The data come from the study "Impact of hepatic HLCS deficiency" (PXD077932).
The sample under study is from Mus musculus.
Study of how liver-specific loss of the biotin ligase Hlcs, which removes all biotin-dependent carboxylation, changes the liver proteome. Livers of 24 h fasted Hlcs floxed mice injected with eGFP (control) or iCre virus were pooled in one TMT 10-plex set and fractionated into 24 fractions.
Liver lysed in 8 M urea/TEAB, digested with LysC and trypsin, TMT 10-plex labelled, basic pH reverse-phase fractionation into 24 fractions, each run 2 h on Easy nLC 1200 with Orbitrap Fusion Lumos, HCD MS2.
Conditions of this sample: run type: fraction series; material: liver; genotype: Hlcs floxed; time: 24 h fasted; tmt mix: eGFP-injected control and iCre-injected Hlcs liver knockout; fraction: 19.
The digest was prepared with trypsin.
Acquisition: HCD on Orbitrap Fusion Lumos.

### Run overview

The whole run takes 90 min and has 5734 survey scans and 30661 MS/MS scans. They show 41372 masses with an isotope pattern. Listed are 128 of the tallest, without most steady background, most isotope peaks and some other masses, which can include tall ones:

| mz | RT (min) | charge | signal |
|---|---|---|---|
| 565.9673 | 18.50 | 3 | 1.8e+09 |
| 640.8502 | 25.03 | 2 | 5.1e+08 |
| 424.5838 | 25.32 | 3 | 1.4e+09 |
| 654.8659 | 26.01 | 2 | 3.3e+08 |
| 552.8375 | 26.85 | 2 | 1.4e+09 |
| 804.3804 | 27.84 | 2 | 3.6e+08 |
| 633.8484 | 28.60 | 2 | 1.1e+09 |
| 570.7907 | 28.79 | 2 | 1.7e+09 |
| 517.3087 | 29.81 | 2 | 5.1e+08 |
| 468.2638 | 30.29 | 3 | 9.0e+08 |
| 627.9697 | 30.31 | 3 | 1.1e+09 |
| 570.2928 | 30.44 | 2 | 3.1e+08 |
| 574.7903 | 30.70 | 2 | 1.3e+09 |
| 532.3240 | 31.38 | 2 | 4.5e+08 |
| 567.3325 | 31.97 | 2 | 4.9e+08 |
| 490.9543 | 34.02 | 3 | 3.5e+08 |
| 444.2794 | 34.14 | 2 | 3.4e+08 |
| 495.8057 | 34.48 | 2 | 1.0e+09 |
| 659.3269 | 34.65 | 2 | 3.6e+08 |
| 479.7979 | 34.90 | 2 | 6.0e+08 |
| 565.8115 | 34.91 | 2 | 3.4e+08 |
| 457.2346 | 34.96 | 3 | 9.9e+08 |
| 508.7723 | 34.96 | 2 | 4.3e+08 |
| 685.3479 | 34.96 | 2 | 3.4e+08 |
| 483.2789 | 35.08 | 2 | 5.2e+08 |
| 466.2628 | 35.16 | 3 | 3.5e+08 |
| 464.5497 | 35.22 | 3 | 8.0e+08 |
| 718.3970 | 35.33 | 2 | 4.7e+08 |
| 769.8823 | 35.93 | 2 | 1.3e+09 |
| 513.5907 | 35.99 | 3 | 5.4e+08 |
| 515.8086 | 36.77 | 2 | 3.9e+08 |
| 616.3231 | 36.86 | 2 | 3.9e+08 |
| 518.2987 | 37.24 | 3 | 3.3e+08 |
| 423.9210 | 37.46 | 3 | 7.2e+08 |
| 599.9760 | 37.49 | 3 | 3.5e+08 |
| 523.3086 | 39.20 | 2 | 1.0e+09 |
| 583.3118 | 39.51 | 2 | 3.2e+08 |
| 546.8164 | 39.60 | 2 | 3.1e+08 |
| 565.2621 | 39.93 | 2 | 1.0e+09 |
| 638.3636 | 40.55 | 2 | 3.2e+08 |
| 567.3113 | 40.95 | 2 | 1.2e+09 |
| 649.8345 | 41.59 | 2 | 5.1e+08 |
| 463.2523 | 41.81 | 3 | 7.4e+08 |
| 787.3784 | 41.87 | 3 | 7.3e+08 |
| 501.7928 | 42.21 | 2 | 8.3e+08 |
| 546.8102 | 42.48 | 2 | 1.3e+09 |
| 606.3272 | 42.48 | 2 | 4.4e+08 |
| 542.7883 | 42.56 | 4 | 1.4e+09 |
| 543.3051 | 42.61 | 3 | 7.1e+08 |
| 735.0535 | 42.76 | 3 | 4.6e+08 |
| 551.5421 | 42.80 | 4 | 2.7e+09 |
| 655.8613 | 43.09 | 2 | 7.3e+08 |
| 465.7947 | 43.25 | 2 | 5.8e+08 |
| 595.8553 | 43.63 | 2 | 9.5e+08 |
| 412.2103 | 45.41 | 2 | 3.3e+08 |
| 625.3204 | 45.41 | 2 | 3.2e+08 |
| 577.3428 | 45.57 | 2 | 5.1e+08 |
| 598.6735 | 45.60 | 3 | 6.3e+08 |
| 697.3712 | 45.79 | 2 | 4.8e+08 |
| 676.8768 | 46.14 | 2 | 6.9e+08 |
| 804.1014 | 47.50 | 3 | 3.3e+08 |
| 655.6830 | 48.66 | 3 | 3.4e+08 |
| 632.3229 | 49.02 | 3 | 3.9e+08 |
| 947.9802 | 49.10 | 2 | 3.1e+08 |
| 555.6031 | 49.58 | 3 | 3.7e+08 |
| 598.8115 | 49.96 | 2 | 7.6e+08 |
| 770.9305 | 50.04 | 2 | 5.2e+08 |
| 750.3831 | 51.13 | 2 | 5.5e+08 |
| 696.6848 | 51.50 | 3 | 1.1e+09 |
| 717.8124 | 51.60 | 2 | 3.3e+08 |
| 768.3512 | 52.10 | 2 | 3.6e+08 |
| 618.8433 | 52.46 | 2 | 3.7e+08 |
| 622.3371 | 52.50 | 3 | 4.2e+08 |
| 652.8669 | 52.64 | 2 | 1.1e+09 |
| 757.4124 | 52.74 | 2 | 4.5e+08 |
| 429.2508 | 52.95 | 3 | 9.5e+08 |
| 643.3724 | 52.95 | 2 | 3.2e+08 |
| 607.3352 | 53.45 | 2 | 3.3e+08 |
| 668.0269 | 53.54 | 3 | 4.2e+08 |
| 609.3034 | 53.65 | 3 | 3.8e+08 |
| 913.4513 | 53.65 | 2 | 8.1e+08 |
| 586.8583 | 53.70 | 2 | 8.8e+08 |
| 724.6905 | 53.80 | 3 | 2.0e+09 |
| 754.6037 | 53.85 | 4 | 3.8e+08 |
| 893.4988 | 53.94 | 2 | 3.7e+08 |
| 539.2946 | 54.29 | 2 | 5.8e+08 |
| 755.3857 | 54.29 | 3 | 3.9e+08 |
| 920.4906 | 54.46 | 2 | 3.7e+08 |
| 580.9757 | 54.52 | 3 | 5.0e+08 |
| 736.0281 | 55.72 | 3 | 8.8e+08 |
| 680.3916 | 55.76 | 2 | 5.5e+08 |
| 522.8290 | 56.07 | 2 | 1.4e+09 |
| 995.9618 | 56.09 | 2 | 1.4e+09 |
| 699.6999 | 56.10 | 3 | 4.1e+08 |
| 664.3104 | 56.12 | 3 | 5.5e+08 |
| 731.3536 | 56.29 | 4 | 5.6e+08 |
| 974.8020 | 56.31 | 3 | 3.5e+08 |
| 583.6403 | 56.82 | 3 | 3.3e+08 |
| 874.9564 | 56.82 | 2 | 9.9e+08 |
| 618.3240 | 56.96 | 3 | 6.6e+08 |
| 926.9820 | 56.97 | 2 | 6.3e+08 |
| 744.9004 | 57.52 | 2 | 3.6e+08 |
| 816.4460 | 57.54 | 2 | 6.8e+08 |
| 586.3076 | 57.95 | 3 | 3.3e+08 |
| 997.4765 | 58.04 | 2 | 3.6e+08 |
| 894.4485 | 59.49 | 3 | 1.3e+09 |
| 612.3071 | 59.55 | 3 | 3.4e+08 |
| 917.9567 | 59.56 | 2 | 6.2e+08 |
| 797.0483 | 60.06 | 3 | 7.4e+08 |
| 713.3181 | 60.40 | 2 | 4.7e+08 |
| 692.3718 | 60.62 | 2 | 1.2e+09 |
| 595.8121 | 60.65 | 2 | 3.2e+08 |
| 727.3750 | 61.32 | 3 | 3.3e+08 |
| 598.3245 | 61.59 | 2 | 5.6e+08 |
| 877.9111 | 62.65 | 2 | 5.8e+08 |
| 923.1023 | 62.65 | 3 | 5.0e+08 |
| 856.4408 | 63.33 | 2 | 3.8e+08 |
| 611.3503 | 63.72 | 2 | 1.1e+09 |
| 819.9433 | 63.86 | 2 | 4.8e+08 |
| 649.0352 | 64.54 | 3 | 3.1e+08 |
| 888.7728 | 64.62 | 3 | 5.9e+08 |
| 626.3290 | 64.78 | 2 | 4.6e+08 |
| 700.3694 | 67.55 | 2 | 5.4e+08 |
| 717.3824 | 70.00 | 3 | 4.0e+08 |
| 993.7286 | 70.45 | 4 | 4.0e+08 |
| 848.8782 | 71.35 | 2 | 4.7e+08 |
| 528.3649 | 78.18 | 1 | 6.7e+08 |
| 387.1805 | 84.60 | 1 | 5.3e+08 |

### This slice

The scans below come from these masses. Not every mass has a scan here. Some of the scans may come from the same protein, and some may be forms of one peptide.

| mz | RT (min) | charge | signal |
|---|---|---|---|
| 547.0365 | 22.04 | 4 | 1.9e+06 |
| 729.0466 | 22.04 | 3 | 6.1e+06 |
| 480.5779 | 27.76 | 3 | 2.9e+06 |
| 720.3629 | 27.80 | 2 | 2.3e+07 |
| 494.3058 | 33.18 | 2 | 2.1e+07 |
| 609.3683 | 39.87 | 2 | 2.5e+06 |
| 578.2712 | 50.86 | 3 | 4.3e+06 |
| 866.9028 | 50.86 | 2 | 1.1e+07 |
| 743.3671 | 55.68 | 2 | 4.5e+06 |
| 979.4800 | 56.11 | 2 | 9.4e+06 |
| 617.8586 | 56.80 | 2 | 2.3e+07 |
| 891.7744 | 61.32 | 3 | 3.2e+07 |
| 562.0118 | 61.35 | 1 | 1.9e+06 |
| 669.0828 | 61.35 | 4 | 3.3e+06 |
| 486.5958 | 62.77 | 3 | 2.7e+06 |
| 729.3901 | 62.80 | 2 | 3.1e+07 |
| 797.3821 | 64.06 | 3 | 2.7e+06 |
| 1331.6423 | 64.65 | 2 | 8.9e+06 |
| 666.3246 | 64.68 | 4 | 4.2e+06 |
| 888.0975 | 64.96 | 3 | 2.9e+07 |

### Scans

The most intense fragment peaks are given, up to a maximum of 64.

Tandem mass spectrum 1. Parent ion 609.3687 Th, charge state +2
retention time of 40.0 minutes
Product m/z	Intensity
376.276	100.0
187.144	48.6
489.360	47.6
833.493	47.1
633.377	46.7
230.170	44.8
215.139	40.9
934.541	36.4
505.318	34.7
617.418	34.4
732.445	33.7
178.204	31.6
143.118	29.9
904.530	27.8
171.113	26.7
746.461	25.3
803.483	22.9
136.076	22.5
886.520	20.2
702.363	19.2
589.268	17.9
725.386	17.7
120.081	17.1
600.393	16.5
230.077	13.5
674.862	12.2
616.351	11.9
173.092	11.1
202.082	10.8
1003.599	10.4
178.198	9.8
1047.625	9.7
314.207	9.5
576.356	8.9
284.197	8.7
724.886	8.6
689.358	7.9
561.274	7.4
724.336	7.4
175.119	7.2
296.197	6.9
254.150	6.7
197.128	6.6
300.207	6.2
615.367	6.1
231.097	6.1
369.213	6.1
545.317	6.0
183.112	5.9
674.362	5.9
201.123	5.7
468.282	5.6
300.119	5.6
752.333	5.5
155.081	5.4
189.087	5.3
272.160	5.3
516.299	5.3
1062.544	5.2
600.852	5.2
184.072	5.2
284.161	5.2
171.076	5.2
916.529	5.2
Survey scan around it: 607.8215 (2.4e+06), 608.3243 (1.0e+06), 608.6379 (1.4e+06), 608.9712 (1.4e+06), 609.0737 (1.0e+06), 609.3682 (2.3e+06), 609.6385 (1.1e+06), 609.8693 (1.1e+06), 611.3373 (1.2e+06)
Assigned peaks: 376.276 y_1+; 489.360 y_2+; 617.418 y_3+; 746.461 y_4+; 833.493 y_5+; 934.541 y_6+; 1047.625 y_7+; 171.113 b_2+; 284.197 b_3+; 600.393 y_3-NH3+; 916.529 y_6-H2O+; 143.118 a_2+; 600.852 prec-NH3++; 296.197 int VLT-H2O; 314.207 int VLT; 230.170 tag ion
Proposed sequence: AVLTSEQLK[+229.1629]
ID confidence: 99%

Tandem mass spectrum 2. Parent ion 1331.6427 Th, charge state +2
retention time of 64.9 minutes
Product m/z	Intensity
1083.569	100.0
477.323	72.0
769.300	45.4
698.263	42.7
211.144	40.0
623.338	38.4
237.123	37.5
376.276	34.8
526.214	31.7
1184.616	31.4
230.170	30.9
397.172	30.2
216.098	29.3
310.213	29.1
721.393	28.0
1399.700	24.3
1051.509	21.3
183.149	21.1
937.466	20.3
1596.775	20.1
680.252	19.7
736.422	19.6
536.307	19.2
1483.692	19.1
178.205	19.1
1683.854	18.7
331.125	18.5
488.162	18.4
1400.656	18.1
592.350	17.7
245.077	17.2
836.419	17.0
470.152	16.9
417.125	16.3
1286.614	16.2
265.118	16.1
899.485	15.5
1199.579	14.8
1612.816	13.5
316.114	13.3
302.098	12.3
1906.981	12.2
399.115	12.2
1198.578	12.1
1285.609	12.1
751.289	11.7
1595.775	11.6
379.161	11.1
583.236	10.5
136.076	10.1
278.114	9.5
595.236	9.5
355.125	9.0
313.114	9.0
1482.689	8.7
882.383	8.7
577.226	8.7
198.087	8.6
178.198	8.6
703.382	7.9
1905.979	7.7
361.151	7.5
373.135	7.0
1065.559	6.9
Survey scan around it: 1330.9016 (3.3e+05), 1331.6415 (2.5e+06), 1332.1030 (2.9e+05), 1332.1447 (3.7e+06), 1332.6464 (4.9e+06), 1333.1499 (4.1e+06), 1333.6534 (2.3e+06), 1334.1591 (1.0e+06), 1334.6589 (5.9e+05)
Assigned peaks: 376.276 y_1+; 477.323 y_2+; 592.350 y_3+; 721.393 y_4+; 836.419 y_5+; 937.466 y_6+; 1051.509 y_7+; 1198.578 y_8+; 1285.609 y_9+; 1199.579 y_19++; 265.118 b_2+; 379.161 b_3+; 595.236 b_5+; 703.382 y_4-H2O+; 1482.689 y_11-CH4SO+; 1595.775 y_12-CH4SO+; 361.151 b_3-H2O+; 577.226 b_5-H2O+; 237.123 a_2+; 310.213 int VPL; 313.114 int NTD-H2O; 331.125 int NTD; 136.076 Imm-Y; 230.170 tag ion; 1286.614 y_9+ M+1; 1596.775 y_12-CH4SO+ M+1
Proposed sequence: TYNTDVPLVLM[+15.9949]NSFNTDEDTK[+229.1629]
ID confidence: 98%

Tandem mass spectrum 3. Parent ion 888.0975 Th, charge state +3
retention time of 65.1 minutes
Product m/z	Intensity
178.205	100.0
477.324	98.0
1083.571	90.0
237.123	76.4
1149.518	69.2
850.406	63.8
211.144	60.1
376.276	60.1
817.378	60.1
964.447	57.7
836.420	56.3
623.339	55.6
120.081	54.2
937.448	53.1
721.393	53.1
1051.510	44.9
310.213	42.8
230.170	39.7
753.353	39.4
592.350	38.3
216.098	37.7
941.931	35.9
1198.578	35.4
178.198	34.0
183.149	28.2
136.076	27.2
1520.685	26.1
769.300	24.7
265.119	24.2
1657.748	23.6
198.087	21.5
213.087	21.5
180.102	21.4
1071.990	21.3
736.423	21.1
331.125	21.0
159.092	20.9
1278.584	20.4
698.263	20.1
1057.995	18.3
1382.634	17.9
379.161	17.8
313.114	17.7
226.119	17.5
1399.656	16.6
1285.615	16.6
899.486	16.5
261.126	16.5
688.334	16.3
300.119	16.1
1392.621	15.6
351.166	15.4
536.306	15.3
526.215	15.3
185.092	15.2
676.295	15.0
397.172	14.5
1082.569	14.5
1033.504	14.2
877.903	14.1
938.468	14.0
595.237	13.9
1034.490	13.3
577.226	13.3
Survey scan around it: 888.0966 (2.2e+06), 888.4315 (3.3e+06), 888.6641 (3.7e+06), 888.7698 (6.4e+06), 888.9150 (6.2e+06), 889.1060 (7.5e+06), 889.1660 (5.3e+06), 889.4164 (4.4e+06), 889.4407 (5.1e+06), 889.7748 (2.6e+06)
The same neutral mass as scan 2, in a different charge state and at about the same time. Shared peaks include that scan's y_1+, y_2+, y_3+, y_4+, y_5+, y_7+, y_8+ and y_9+.
Assigned peaks: 376.276 y_1+; 477.324 y_2+; 592.350 y_3+; 721.393 y_4+; 836.420 y_5+; 1051.510 y_7+; 1198.578 y_8+; 1285.615 y_9+; 1399.656 y_10+; 265.119 b_2+; 379.161 b_3+; 595.237 b_5+; 1033.504 y_7-H2O+; 1034.490 y_7-NH3+; 1382.634 y_10-NH3+; 577.226 b_5-H2O+; 676.295 b_6-H2O+; 237.123 a_2+; 351.166 a_3+; 310.213 int VPL; 313.114 int NTD-H2O; 331.125 int NTD; 120.081 Imm-F; 136.076 Imm-Y; 230.170 tag ion
Proposed sequence: TYNTDVPLVLM[+15.9949]NSFNTDEDTK[+229.1629]
ID confidence: 90%
Not ruled out: TYNTDVP[+15.9949]LVLMNSFNTDEDTK[+229.1629] 5%
The doubt is over which residue is modified.

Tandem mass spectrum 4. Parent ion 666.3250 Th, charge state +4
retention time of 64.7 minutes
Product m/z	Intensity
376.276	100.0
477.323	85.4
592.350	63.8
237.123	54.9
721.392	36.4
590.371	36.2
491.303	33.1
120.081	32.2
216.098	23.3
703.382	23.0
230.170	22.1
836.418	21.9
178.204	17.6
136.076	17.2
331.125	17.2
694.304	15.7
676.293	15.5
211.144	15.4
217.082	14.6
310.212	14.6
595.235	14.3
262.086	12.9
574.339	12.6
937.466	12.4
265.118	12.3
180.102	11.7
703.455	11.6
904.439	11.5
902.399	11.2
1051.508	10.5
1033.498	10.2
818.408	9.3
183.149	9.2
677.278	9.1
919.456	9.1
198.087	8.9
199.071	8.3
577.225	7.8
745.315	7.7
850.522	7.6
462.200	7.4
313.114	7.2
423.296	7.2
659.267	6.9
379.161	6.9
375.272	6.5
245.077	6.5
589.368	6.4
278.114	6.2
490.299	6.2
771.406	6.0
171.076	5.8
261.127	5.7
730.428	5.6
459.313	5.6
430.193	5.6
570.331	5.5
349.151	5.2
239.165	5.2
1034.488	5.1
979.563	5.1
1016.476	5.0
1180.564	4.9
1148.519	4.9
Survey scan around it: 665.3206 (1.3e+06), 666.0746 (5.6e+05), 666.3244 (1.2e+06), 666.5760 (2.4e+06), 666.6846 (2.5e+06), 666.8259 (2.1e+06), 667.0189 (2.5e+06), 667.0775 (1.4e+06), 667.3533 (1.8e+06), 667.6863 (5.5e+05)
The same neutral mass as scan 2, in a different charge state and at about the same time. Recurring here: scan 2's b_5+, y_1+, y_2+, y_3+, y_4+, y_5+, y_6+ and y_7+.
Assigned peaks: 376.276 y_1+; 477.323 y_2+; 239.165 y_2++; 592.350 y_3+; 721.392 y_4+; 836.418 y_5+; 937.466 y_6+; 1051.508 y_7+; 265.118 b_2+; 379.161 b_3+; 595.235 b_5+; 694.304 b_6+; 904.439 b_8+; 459.313 y_2-H2O+; 574.339 y_3-H2O+; 703.382 y_4-H2O+; 818.408 y_5-H2O+; 919.456 y_6-H2O+; 1033.498 y_7-H2O+; 1034.488 y_7-NH3+; 1180.564 y_8-H2O+; 462.200 b_4-H2O+; 577.225 b_5-H2O+; 676.293 b_6-H2O+; 677.278 b_6-NH3+; 237.123 a_2+; 183.149 int PL-CO; 198.087 int NT-H2O; 199.071 int TD-H2O; 211.144 int PL; 216.098 int NT; 217.082 int TD; 245.077 int DE; 261.127 int LM[+15.9949]; 262.086 int M[+15.9949]N; 278.114 int YN; 310.212 int VPL; 313.114 int NTD-H2O; 331.125 int NTD; 349.151 int NSF; 423.296 int PLVL; 430.193 int NTDV; 570.331 int PLVLM[+15.9949]; 120.081 Imm-F; 136.076 Imm-Y; 230.170 tag ion
Proposed sequence: TYNTDVPLVLM[+15.9949]NSFNTDEDTK[+229.1629]
ID confidence: 98%

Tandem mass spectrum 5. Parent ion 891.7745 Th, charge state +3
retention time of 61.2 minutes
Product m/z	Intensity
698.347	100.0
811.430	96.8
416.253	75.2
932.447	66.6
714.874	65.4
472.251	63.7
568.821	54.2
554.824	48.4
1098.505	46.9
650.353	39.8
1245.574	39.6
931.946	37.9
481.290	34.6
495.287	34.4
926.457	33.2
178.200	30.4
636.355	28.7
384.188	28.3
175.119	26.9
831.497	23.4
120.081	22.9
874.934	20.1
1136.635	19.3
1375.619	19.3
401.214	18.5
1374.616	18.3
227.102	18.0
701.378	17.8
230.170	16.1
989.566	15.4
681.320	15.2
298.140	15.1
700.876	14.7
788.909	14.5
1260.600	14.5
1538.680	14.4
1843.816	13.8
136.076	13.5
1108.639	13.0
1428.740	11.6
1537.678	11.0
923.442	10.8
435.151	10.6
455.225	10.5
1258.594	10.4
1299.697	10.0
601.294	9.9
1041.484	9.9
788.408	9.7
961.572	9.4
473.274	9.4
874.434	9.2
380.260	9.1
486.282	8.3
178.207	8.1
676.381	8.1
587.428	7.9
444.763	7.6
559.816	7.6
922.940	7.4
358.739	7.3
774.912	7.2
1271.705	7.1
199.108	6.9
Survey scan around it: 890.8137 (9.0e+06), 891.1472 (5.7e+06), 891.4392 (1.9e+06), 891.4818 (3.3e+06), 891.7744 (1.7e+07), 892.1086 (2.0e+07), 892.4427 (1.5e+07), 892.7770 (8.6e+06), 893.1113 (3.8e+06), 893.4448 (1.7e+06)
Assigned peaks: 175.119 y_1+; 401.214 y_3+; 472.251 y_4+; 601.294 y_5+; 698.347 y_6+; 811.430 y_7+; 926.457 y_8+; 1041.484 y_9+; 1098.505 y_10+; 1245.574 y_11+; 1374.616 y_12+; 1537.678 y_13+; 587.428 b_1+; 358.739 b_2++; 831.497 b_3+; 416.253 b_3++; 444.763 b_4++; 989.566 b_5+; 495.287 b_5++; 1136.635 b_6+; 568.821 b_6++; 1299.697 b_7+; 650.353 b_7++; 1428.740 b_8+; 714.874 b_8++; 788.408 b_9++; 874.434 b_11++; 931.946 b_12++; 384.188 y_3-NH3+; 455.225 y_4-NH3+; 681.320 y_6-NH3+; 486.282 b_5-H2O++; 559.816 b_6-H2O++; 922.940 b_12-H2O++; 961.572 a_5+; 1108.639 a_6+; 1271.705 a_7+; 199.108 int PE-CO; 227.102 int PE; 298.140 int PEA; 435.151 int FGDD; 120.081 Imm-F; 136.076 Imm-Y; 230.170 tag ion; 788.909 b_9++ M+1; 923.442 b_12-H2O++ M+1; 932.447 b_12++ M+1; 1375.619 y_12+ M+1; 1538.680 y_13+ M+1
Proposed sequence: [+229.1629]-K[+229.1629]EDGTFYEFGDDIPEAPER
ID confidence: 99%

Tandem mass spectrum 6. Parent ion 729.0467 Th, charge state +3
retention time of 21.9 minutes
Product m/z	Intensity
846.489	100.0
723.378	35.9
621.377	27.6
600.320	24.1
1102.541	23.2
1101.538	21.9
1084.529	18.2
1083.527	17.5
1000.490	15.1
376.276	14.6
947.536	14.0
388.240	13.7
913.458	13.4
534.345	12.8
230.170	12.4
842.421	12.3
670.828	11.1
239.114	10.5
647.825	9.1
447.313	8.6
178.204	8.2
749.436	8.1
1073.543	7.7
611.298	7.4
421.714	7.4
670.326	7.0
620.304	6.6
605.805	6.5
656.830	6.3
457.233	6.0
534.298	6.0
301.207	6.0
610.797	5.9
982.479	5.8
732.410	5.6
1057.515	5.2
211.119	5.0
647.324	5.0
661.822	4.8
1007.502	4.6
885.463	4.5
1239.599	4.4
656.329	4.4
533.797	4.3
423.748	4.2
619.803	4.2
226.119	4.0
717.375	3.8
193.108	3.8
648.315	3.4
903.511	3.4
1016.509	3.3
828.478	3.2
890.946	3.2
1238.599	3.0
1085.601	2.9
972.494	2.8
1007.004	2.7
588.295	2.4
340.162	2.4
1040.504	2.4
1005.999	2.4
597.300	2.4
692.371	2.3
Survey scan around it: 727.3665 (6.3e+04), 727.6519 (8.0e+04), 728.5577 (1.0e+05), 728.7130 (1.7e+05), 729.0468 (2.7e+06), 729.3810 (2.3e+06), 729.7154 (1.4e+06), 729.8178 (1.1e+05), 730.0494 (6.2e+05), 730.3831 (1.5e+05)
Assigned peaks: 376.276 y_1+; 447.313 y_2+; 534.345 y_3+; 621.377 y_4+; 749.436 y_5+; 846.489 y_6+; 423.748 y_6++; 947.536 y_7+; 301.207 b_1+; 388.240 b_2+; 600.320 b_4+; 842.421 b_6+; 913.458 b_7+; 1000.490 b_8+; 1101.538 b_9+; 1238.599 b_10+; 619.803 b_10++; 670.326 b_11++; 732.410 y_5-NH3+; 828.478 y_6-H2O+; 533.797 y_8-H2O++; 982.479 b_8-H2O+; 1083.527 b_9-H2O+; 610.797 b_10-H2O++; 885.463 a_7+; 972.494 a_8+; 1073.543 a_9+; 723.378 prec-NH3+++; 211.119 int TH-CO; 226.119 int PQ; 239.114 int TH; 340.162 int THT; 230.170 tag ion; 611.298 b_10-H2O++ M+1; 670.828 b_11++ M+1; 1084.529 b_9-H2O+ M+1; 1102.541 b_9+ M+1; 1239.599 b_10+ M+1
Proposed sequence: [+229.1629]-ASPDQNASTHTPQSSAK[+229.1629]
ID confidence: 99%

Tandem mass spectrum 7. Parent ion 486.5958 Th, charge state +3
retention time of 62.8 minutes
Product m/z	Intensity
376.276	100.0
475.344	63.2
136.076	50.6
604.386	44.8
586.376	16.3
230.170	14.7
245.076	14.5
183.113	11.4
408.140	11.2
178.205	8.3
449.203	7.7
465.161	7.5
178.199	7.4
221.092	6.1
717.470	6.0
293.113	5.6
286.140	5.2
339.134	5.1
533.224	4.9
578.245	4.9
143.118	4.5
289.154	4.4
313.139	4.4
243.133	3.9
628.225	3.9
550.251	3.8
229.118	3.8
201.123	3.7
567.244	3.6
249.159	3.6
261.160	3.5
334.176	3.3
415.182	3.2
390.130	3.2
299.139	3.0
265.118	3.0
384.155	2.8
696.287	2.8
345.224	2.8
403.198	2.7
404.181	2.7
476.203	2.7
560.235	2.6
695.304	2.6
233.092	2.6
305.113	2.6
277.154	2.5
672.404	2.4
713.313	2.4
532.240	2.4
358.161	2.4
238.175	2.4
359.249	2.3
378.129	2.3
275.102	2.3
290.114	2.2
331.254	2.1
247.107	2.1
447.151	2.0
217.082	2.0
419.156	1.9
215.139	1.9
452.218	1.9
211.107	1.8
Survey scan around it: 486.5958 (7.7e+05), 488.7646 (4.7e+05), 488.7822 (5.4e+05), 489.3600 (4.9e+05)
Assigned peaks: 376.276 y_1+; 475.344 y_2+; 238.175 y_2++; 604.386 y_3+; 717.470 y_4+; 221.092 b_2+; 334.176 b_3+; 449.203 b_4+; 578.245 b_5+; 359.249 y_1-NH3+; 586.376 y_3-H2O+; 560.235 b_5-H2O+; 550.251 a_5+; 201.123 int ID-CO; 215.139 int LE-CO; 217.082 int DE-CO; 229.118 int ID; 243.133 int LE; 245.076 int DE; 249.159 int YL-CO; 265.118 int EY-CO; 275.102 int EY-H2O; 277.154 int YL; 286.140 int GID; 293.113 int EY; 358.161 int IDE; 390.130 int DEY-H2O; 408.140 int DEY; 415.182 int GIDE; 136.076 Imm-Y; 230.170 tag ion
Proposed sequence: YGIDEYLEVK[+229.1629]
ID confidence: 99%

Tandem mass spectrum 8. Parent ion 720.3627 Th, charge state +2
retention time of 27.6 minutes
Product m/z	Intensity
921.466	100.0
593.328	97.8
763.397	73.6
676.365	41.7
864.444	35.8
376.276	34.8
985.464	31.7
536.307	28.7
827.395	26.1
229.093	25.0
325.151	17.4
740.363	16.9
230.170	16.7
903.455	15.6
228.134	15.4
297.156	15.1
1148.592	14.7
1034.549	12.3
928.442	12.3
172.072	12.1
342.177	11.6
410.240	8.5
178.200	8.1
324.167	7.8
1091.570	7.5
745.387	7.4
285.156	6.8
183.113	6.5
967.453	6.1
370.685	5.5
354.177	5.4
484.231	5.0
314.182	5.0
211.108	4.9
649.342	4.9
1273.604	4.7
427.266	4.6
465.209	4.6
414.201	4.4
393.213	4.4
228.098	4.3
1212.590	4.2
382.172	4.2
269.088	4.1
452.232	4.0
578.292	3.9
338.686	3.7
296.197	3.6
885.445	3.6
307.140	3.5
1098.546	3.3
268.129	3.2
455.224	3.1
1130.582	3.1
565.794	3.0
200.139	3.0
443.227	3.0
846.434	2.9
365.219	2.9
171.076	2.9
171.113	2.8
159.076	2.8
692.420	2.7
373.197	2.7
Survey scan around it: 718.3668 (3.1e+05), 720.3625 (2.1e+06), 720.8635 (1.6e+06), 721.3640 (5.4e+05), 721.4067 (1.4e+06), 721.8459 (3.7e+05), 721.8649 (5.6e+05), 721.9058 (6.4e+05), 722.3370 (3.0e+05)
Assigned peaks: 376.276 y_1+; 536.307 y_2+; 593.328 y_3+; 740.363 y_4+; 827.395 y_5+; 928.442 y_6+; 985.464 y_7+; 1098.546 y_8+; 578.292 y_9++; 1212.590 y_10+; 228.134 b_2+; 285.156 b_3+; 342.177 b_4+; 676.365 y_4-CH4SO+; 763.397 y_5-CH4SO+; 864.444 y_6-CH4SO+; 921.466 y_7-CH4SO+; 967.453 y_7-H2O+; 484.231 y_7-H2O++; 1034.549 y_8-CH4SO+; 1091.570 y_9-CH4SO+; 1148.592 y_10-CH4SO+; 211.108 b_2-NH3+; 268.129 b_3-NH3+; 324.167 b_4-H2O+; 325.151 b_4-NH3+; 200.139 a_2+; 314.182 a_4+; 159.076 int GT; 171.113 int GL; 172.072 int NG; 229.093 int NGG; 230.170 tag ion
Proposed sequence: LNGGLGTSM[+15.9949]GC[+57.0215]K[+229.1629]
ID confidence: 99%

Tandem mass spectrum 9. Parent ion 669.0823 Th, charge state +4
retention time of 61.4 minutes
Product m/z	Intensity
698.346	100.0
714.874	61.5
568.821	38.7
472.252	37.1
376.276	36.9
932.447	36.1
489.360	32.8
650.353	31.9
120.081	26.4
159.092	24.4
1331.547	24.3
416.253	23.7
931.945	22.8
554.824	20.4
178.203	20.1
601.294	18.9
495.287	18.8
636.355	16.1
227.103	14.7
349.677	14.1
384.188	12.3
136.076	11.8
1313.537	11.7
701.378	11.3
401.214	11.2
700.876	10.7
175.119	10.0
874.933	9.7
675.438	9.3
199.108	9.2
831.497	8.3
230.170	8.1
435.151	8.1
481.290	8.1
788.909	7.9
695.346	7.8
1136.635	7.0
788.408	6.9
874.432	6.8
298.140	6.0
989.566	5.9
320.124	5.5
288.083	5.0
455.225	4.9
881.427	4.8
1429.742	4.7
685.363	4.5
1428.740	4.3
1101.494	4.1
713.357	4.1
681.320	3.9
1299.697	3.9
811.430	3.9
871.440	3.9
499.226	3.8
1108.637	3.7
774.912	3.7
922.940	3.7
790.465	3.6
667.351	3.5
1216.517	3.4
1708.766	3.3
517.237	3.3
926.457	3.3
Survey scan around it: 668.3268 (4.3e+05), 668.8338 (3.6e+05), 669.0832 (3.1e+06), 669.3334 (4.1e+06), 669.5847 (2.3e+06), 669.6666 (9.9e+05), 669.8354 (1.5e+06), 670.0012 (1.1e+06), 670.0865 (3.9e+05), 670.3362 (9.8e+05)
The same neutral mass as scan 5, at another charge and at about the same time. Shared peaks include that scan's b_12++, y_1+, y_3+, y_4+, y_5+, y_6+, y_7+ and y_8+.
Assigned peaks: 175.119 y_1+; 401.214 y_3+; 472.252 y_4+; 601.294 y_5+; 698.346 y_6+; 349.677 y_6++; 811.430 y_7+; 926.457 y_8+; 831.497 b_3+; 416.253 b_3++; 989.566 b_5+; 495.287 b_5++; 1136.635 b_6+; 568.821 b_6++; 1299.697 b_7+; 650.353 b_7++; 1428.740 b_8+; 714.874 b_8++; 788.408 b_9++; 874.432 b_11++; 931.945 b_12++; 384.188 y_3-NH3+; 455.225 y_4-NH3+; 681.320 y_6-NH3+; 922.940 b_12-H2O++; 1108.637 a_6+; 199.108 int PE-CO; 227.103 int PE; 288.083 int GDD; 298.140 int PEA; 320.124 int FGD; 435.151 int FGDD; 120.081 Imm-F; 136.076 Imm-Y; 230.170 tag ion; 788.909 b_9++ M+1; 874.933 b_11++ M+1; 932.447 b_12++ M+1; 1429.742 b_8+ M+1
Proposed sequence: [+229.1629]-K[+229.1629]EDGTFYEFGDDIPEAPER
ID confidence: 99%

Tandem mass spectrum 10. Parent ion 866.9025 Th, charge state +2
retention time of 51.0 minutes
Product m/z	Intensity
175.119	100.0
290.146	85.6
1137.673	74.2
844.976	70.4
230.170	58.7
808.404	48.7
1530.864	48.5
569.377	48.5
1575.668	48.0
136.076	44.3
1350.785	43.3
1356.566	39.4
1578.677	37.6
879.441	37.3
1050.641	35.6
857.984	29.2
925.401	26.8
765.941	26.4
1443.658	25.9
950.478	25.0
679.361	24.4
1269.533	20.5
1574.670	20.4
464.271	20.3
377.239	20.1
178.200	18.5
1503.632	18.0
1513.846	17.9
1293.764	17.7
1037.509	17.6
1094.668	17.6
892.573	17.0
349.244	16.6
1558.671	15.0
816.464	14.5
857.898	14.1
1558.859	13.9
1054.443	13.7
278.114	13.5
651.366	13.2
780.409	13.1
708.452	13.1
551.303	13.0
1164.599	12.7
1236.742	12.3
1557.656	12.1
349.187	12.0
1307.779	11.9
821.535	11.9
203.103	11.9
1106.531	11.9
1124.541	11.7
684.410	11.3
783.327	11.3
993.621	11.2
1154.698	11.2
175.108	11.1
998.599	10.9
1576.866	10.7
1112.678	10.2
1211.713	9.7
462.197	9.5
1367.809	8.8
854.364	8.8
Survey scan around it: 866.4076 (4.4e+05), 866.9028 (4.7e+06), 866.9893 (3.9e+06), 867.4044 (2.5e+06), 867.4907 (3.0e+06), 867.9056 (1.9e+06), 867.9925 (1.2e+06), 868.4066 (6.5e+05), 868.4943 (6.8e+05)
Assigned peaks: 175.119 y_1+; 290.146 y_2+; 462.197 y_4+; 783.327 y_7+; 854.364 y_8+; 925.401 y_9+; 1054.443 y_10+; 1269.533 y_12+; 1356.566 y_13+; 377.239 b_1+; 464.271 b_2+; 551.303 b_3+; 679.361 b_4+; 808.404 b_5+; 879.441 b_6+; 950.478 b_7+; 1037.509 b_8+; 1124.541 b_9+; 1443.658 b_12+; 1106.531 b_9-H2O+; 349.244 a_1+; 651.366 a_4+; 780.409 a_5+; 857.898 prec-H2O++; 230.170 tag ion
Proposed sequence: [+229.1629]-FSSQEAASSFGDDR
ID confidence: 99%

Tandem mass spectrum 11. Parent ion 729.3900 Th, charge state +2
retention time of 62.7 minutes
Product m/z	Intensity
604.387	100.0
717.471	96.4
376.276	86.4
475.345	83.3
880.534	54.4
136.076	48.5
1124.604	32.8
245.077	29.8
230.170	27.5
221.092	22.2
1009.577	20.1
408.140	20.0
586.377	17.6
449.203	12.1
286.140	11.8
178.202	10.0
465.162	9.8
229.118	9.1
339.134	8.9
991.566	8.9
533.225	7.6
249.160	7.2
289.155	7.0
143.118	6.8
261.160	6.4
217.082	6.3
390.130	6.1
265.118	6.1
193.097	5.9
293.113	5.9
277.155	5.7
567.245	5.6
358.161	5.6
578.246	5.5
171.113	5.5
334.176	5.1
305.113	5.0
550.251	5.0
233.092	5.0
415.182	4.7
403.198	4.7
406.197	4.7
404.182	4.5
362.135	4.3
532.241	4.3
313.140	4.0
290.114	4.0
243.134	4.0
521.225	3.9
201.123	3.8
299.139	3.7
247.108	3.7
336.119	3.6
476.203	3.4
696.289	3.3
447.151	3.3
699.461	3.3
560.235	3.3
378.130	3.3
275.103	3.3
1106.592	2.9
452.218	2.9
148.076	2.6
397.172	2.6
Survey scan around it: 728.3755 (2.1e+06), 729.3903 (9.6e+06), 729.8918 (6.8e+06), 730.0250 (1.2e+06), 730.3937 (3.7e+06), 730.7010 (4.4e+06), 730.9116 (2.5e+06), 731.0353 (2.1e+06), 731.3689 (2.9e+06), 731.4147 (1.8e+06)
The same neutral mass as scan 7, in a different charge state and at about the same time. Shared peaks include that scan's b_2+, b_3+, b_4+, b_5+, y_1+, y_2+, y_3+ and y_4+.
Assigned peaks: 376.276 y_1+; 475.345 y_2+; 604.387 y_3+; 717.471 y_4+; 880.534 y_5+; 1009.577 y_6+; 1124.604 y_7+; 221.092 b_2+; 334.176 b_3+; 449.203 b_4+; 578.246 b_5+; 586.377 y_3-H2O+; 699.461 y_4-H2O+; 991.566 y_6-H2O+; 1106.592 y_7-H2O+; 560.235 b_5-H2O+; 193.097 a_2+; 550.251 a_5+; 143.118 int GI-CO; 171.113 int GI; 201.123 int ID-CO; 217.082 int DE-CO; 229.118 int ID; 243.134 int LE; 245.077 int DE; 249.160 int YL-CO; 265.118 int EY-CO; 275.103 int EY-H2O; 277.155 int YL; 286.140 int GID; 293.113 int EY; 358.161 int IDE; 390.130 int DEY-H2O; 406.197 int EYL; 408.140 int DEY; 415.182 int GIDE; 521.225 int IDEY; 136.076 Imm-Y; 230.170 tag ion
Proposed sequence: YGIDEYLEVK[+229.1629]
ID confidence: 99%

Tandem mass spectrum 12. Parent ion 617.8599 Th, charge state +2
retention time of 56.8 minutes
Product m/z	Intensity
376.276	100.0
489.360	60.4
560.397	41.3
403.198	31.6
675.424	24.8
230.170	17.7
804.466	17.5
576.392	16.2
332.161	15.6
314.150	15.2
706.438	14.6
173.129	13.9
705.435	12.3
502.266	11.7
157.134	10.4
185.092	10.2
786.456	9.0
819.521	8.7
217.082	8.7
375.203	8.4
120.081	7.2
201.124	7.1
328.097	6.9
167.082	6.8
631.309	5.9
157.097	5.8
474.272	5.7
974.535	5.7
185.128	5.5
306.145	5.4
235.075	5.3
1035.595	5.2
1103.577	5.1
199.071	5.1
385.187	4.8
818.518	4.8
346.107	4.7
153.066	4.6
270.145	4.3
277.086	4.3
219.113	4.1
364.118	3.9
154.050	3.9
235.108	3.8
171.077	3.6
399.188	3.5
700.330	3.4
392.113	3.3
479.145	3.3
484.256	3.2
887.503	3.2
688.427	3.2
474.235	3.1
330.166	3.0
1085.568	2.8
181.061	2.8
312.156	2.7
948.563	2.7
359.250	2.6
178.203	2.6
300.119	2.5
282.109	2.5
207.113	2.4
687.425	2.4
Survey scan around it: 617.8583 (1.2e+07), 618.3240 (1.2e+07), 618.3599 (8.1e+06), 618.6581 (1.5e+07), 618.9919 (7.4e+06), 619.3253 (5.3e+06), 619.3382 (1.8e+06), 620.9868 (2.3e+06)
Assigned peaks: 376.276 y_1+; 489.360 y_2+; 576.392 y_3+; 705.435 y_4+; 818.518 y_5+; 201.124 b_2+; 359.250 y_1-NH3+; 687.425 y_4-H2O+; 270.145 b_3-H2O+; 399.188 b_4-H2O+; 173.129 a_2+; 312.156 int LSE-H2O; 330.166 int LSE; 230.170 tag ion
Proposed sequence: SLSELESLK[+229.1629]
ID confidence: 99%

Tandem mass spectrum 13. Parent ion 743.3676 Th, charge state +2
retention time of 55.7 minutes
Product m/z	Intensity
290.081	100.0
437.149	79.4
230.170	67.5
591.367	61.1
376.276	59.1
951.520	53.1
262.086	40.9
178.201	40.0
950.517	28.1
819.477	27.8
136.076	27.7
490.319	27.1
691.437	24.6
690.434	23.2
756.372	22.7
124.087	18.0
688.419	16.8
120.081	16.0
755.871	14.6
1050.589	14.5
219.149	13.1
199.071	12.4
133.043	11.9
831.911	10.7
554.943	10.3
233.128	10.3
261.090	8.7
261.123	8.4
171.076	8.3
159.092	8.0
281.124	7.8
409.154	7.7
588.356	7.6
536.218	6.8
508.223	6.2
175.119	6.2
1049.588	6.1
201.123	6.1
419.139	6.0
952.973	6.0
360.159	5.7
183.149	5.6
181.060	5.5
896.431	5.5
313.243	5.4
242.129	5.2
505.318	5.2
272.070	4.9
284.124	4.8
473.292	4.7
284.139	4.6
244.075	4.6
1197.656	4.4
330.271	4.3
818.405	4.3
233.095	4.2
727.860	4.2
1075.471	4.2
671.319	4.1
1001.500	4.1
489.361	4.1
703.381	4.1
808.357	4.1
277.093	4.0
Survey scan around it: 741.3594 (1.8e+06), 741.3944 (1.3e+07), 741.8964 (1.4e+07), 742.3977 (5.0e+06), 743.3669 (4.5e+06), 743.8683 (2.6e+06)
Assigned peaks: 376.276 y_1+; 490.319 y_2+; 591.367 y_3+; 690.434 y_4+; 819.477 y_5+; 950.517 y_6+; 1049.588 y_7+; 290.081 b_2+; 437.149 b_3+; 536.218 b_4+; 473.292 y_2-NH3+; 272.070 b_2-H2O+; 419.139 b_3-H2O+; 133.043 a_1+; 262.086 a_2+; 409.154 a_3+; 508.223 a_4+; 201.123 int VT; 233.095 int ME-CO; 261.090 int ME; 360.159 int VME; 120.081 Imm-F; 230.170 tag ion
Proposed sequence: C[+57.0215]EFVMEVTNK[+229.1629]
ID confidence: 99%

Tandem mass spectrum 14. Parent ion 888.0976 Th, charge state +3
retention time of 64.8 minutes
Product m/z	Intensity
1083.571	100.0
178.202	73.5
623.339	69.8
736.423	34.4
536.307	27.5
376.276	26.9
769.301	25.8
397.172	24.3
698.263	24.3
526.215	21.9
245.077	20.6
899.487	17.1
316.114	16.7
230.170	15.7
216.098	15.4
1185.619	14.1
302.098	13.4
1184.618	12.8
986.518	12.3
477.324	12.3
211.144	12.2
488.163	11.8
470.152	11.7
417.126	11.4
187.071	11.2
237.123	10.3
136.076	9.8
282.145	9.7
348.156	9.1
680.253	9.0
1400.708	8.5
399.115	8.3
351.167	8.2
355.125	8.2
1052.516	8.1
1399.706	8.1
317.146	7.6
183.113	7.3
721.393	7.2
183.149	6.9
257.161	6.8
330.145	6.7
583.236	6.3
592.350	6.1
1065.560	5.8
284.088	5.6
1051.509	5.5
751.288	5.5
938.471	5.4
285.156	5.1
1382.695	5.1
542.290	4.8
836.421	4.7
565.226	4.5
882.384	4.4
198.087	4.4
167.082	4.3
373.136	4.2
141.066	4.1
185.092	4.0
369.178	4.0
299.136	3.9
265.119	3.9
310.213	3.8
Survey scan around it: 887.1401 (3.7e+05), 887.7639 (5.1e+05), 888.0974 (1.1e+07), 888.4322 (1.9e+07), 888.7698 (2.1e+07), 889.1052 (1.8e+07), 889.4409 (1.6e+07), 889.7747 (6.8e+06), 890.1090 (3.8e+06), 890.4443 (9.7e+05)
The same neutral mass as scan 4, at another charge and at about the same time. The peaks in common include scan 4's b_2+, y_1+, y_2+, y_3+, y_4+, y_5+ and y_7+.
Assigned peaks: 376.276 y_1+; 477.324 y_2+; 592.350 y_3+; 721.393 y_4+; 836.421 y_5+; 1051.509 y_7+; 265.119 b_2+; 1400.708 b_13-CH4SO+; 237.123 a_2+; 351.167 a_3+; 136.076 Imm-Y; 230.170 tag ion
Proposed sequence: TYNTDVPLVLM[+15.9949]NSFNTDEDTK[+229.1629]
ID confidence: 85%

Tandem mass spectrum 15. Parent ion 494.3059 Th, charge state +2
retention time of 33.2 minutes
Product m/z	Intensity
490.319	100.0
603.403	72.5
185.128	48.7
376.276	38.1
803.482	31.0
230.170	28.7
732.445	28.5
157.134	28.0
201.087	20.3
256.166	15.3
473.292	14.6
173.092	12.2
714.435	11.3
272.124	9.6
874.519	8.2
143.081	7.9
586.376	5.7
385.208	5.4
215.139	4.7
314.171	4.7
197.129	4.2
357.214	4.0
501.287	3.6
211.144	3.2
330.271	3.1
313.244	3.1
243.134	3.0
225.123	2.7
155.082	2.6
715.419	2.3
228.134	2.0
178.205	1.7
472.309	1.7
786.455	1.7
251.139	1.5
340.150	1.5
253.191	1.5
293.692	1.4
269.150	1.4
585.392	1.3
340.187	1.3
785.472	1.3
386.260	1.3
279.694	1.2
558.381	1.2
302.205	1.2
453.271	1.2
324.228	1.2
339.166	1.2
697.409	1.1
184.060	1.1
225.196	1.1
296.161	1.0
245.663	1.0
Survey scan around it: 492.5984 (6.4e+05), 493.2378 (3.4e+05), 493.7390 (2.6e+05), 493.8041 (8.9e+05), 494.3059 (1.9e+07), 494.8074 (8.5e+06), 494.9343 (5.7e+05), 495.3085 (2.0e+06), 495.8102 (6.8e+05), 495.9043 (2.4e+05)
Assigned peaks: 376.276 y_1+; 490.319 y_2+; 603.403 y_3+; 732.445 y_4+; 803.482 y_5+; 874.519 y_6+; 185.128 b_2+; 256.166 b_3+; 385.208 b_4+; 472.309 y_2-H2O+; 473.292 y_2-NH3+; 585.392 y_3-H2O+; 586.376 y_3-NH3+; 714.435 y_4-H2O+; 715.419 y_4-NH3+; 785.472 y_5-H2O+; 786.455 y_5-NH3+; 157.134 a_2+; 357.214 a_4+; 143.081 int AA; 173.092 int AE-CO; 201.087 int AE; 215.139 int EL-CO; 225.123 int EL-H2O; 228.134 int LN; 243.134 int EL; 272.124 int AAE; 296.161 int AEL-H2O; 314.171 int AEL; 230.170 tag ion
Proposed sequence: LAAELNK[+229.1629]
ID confidence: 99%

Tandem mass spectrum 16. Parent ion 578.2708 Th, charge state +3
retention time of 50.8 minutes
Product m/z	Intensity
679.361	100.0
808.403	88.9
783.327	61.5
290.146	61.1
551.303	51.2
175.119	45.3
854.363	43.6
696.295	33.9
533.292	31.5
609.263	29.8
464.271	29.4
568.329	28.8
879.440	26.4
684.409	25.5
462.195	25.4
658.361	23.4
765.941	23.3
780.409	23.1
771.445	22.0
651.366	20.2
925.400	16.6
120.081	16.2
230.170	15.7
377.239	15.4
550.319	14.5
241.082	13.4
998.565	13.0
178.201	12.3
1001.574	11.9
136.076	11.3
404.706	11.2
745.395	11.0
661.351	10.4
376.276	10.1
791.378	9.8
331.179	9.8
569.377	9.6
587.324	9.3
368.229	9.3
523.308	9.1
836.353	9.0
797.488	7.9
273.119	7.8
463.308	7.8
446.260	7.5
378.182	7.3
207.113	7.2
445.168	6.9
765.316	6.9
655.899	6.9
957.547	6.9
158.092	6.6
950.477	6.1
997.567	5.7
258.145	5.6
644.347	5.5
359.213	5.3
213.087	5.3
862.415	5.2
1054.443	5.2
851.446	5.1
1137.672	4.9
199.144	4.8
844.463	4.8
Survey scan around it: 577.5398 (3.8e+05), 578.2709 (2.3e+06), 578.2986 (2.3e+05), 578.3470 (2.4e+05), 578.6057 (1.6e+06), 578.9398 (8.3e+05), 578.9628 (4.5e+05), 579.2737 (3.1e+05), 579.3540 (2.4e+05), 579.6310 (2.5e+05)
The same neutral mass as scan 10, at another charge and at about the same time. Recurring here: scan 10's b_7+, y_1+, y_2+, y_4+, y_7+, y_8+, y_9+ and y_10+.
Assigned peaks: 175.119 y_1+; 290.146 y_2+; 462.195 y_4+; 609.263 y_5+; 696.295 y_6+; 783.327 y_7+; 854.363 y_8+; 925.400 y_9+; 1054.443 y_10+; 377.239 b_1+; 464.271 b_2+; 551.303 b_3+; 679.361 b_4+; 808.403 b_5+; 879.440 b_6+; 950.477 b_7+; 158.092 y_1-NH3+; 273.119 y_2-NH3+; 445.168 y_4-NH3+; 765.316 y_7-H2O+; 836.353 y_8-H2O+; 446.260 b_2-H2O+; 533.292 b_3-H2O+; 661.351 b_4-H2O+; 791.378 b_5-NH3+; 862.415 b_6-NH3+; 523.308 a_3+; 651.366 a_4+; 780.409 a_5+; 851.446 a_6+; 120.081 Imm-F; 230.170 tag ion
Proposed sequence: [+229.1629]-FSSQEAASSFGDDR
ID confidence: 99%

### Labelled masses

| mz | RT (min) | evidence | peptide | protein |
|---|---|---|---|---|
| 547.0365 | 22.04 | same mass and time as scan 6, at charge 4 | [+229.1629]-ASPDQNASTHTPQSSAK[+229.1629] | Clint1 |
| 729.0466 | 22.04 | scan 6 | [+229.1629]-ASPDQNASTHTPQSSAK[+229.1629] | Clint1 |
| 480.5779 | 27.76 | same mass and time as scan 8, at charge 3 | LNGGLGTSM[+15.9949]GC[+57.0215]K[+229.1629] | Ugp2 |
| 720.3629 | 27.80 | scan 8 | LNGGLGTSM[+15.9949]GC[+57.0215]K[+229.1629] | Ugp2 |
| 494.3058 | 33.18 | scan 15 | LAAELNK[+229.1629] | Pcca (or a close relative) |
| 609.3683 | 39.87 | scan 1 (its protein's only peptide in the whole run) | AVLTSEQLK[+229.1629] | Hars2 (rests on one peptide) |
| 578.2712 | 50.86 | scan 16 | [+229.1629]-FSSQEAASSFGDDR | Pcca |
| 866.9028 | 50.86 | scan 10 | [+229.1629]-FSSQEAASSFGDDR | Pcca |
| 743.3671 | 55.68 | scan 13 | C[+57.0215]EFVMEVTNK[+229.1629] | Ugp2 |
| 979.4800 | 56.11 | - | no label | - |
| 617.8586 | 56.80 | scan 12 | SLSELESLK[+229.1629] | Osbp |
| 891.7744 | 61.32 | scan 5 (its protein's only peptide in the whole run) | [+229.1629]-K[+229.1629]EDGTFYEFGDDIPEAPER | Nars1 (rests on one peptide) |
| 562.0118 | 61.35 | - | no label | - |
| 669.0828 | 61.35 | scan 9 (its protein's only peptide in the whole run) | [+229.1629]-K[+229.1629]EDGTFYEFGDDIPEAPER | Nars1 (rests on one peptide) |
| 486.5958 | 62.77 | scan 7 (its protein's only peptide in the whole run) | YGIDEYLEVK[+229.1629] | Aldh5a1 (rests on one peptide) |
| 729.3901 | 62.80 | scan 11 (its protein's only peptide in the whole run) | YGIDEYLEVK[+229.1629] | Aldh5a1 (rests on one peptide) |
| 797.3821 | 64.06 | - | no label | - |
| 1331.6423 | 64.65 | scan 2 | TYNTDVPLVLM[+15.9949]NSFNTDEDTK[+229.1629] | Ugp2 |
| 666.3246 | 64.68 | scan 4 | TYNTDVPLVLM[+15.9949]NSFNTDEDTK[+229.1629] | Ugp2 |
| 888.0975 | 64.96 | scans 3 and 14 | TYNTDVPLVLM[+15.9949]NSFNTDEDTK[+229.1629] (site uncertain) | Ugp2 |

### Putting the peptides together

- Scans 2, 3, 4, 8, 13 and 14: 3 peptides of UTP--glucose-1-phosphate uridylyltransferase (Ugp2, Q91ZJ5). These scans cover residues 113-124, 152-172 and 276-285 of its 508 residues.
- Scans 10, 15 and 16: 2 peptides of Propionyl-CoA carboxylase alpha chain, mitochondrial (Pcca, Q91ZA3). These scans cover residues 240-253 and 638-644 of its 724 residues. 1 of the peptides could also come from a close relative.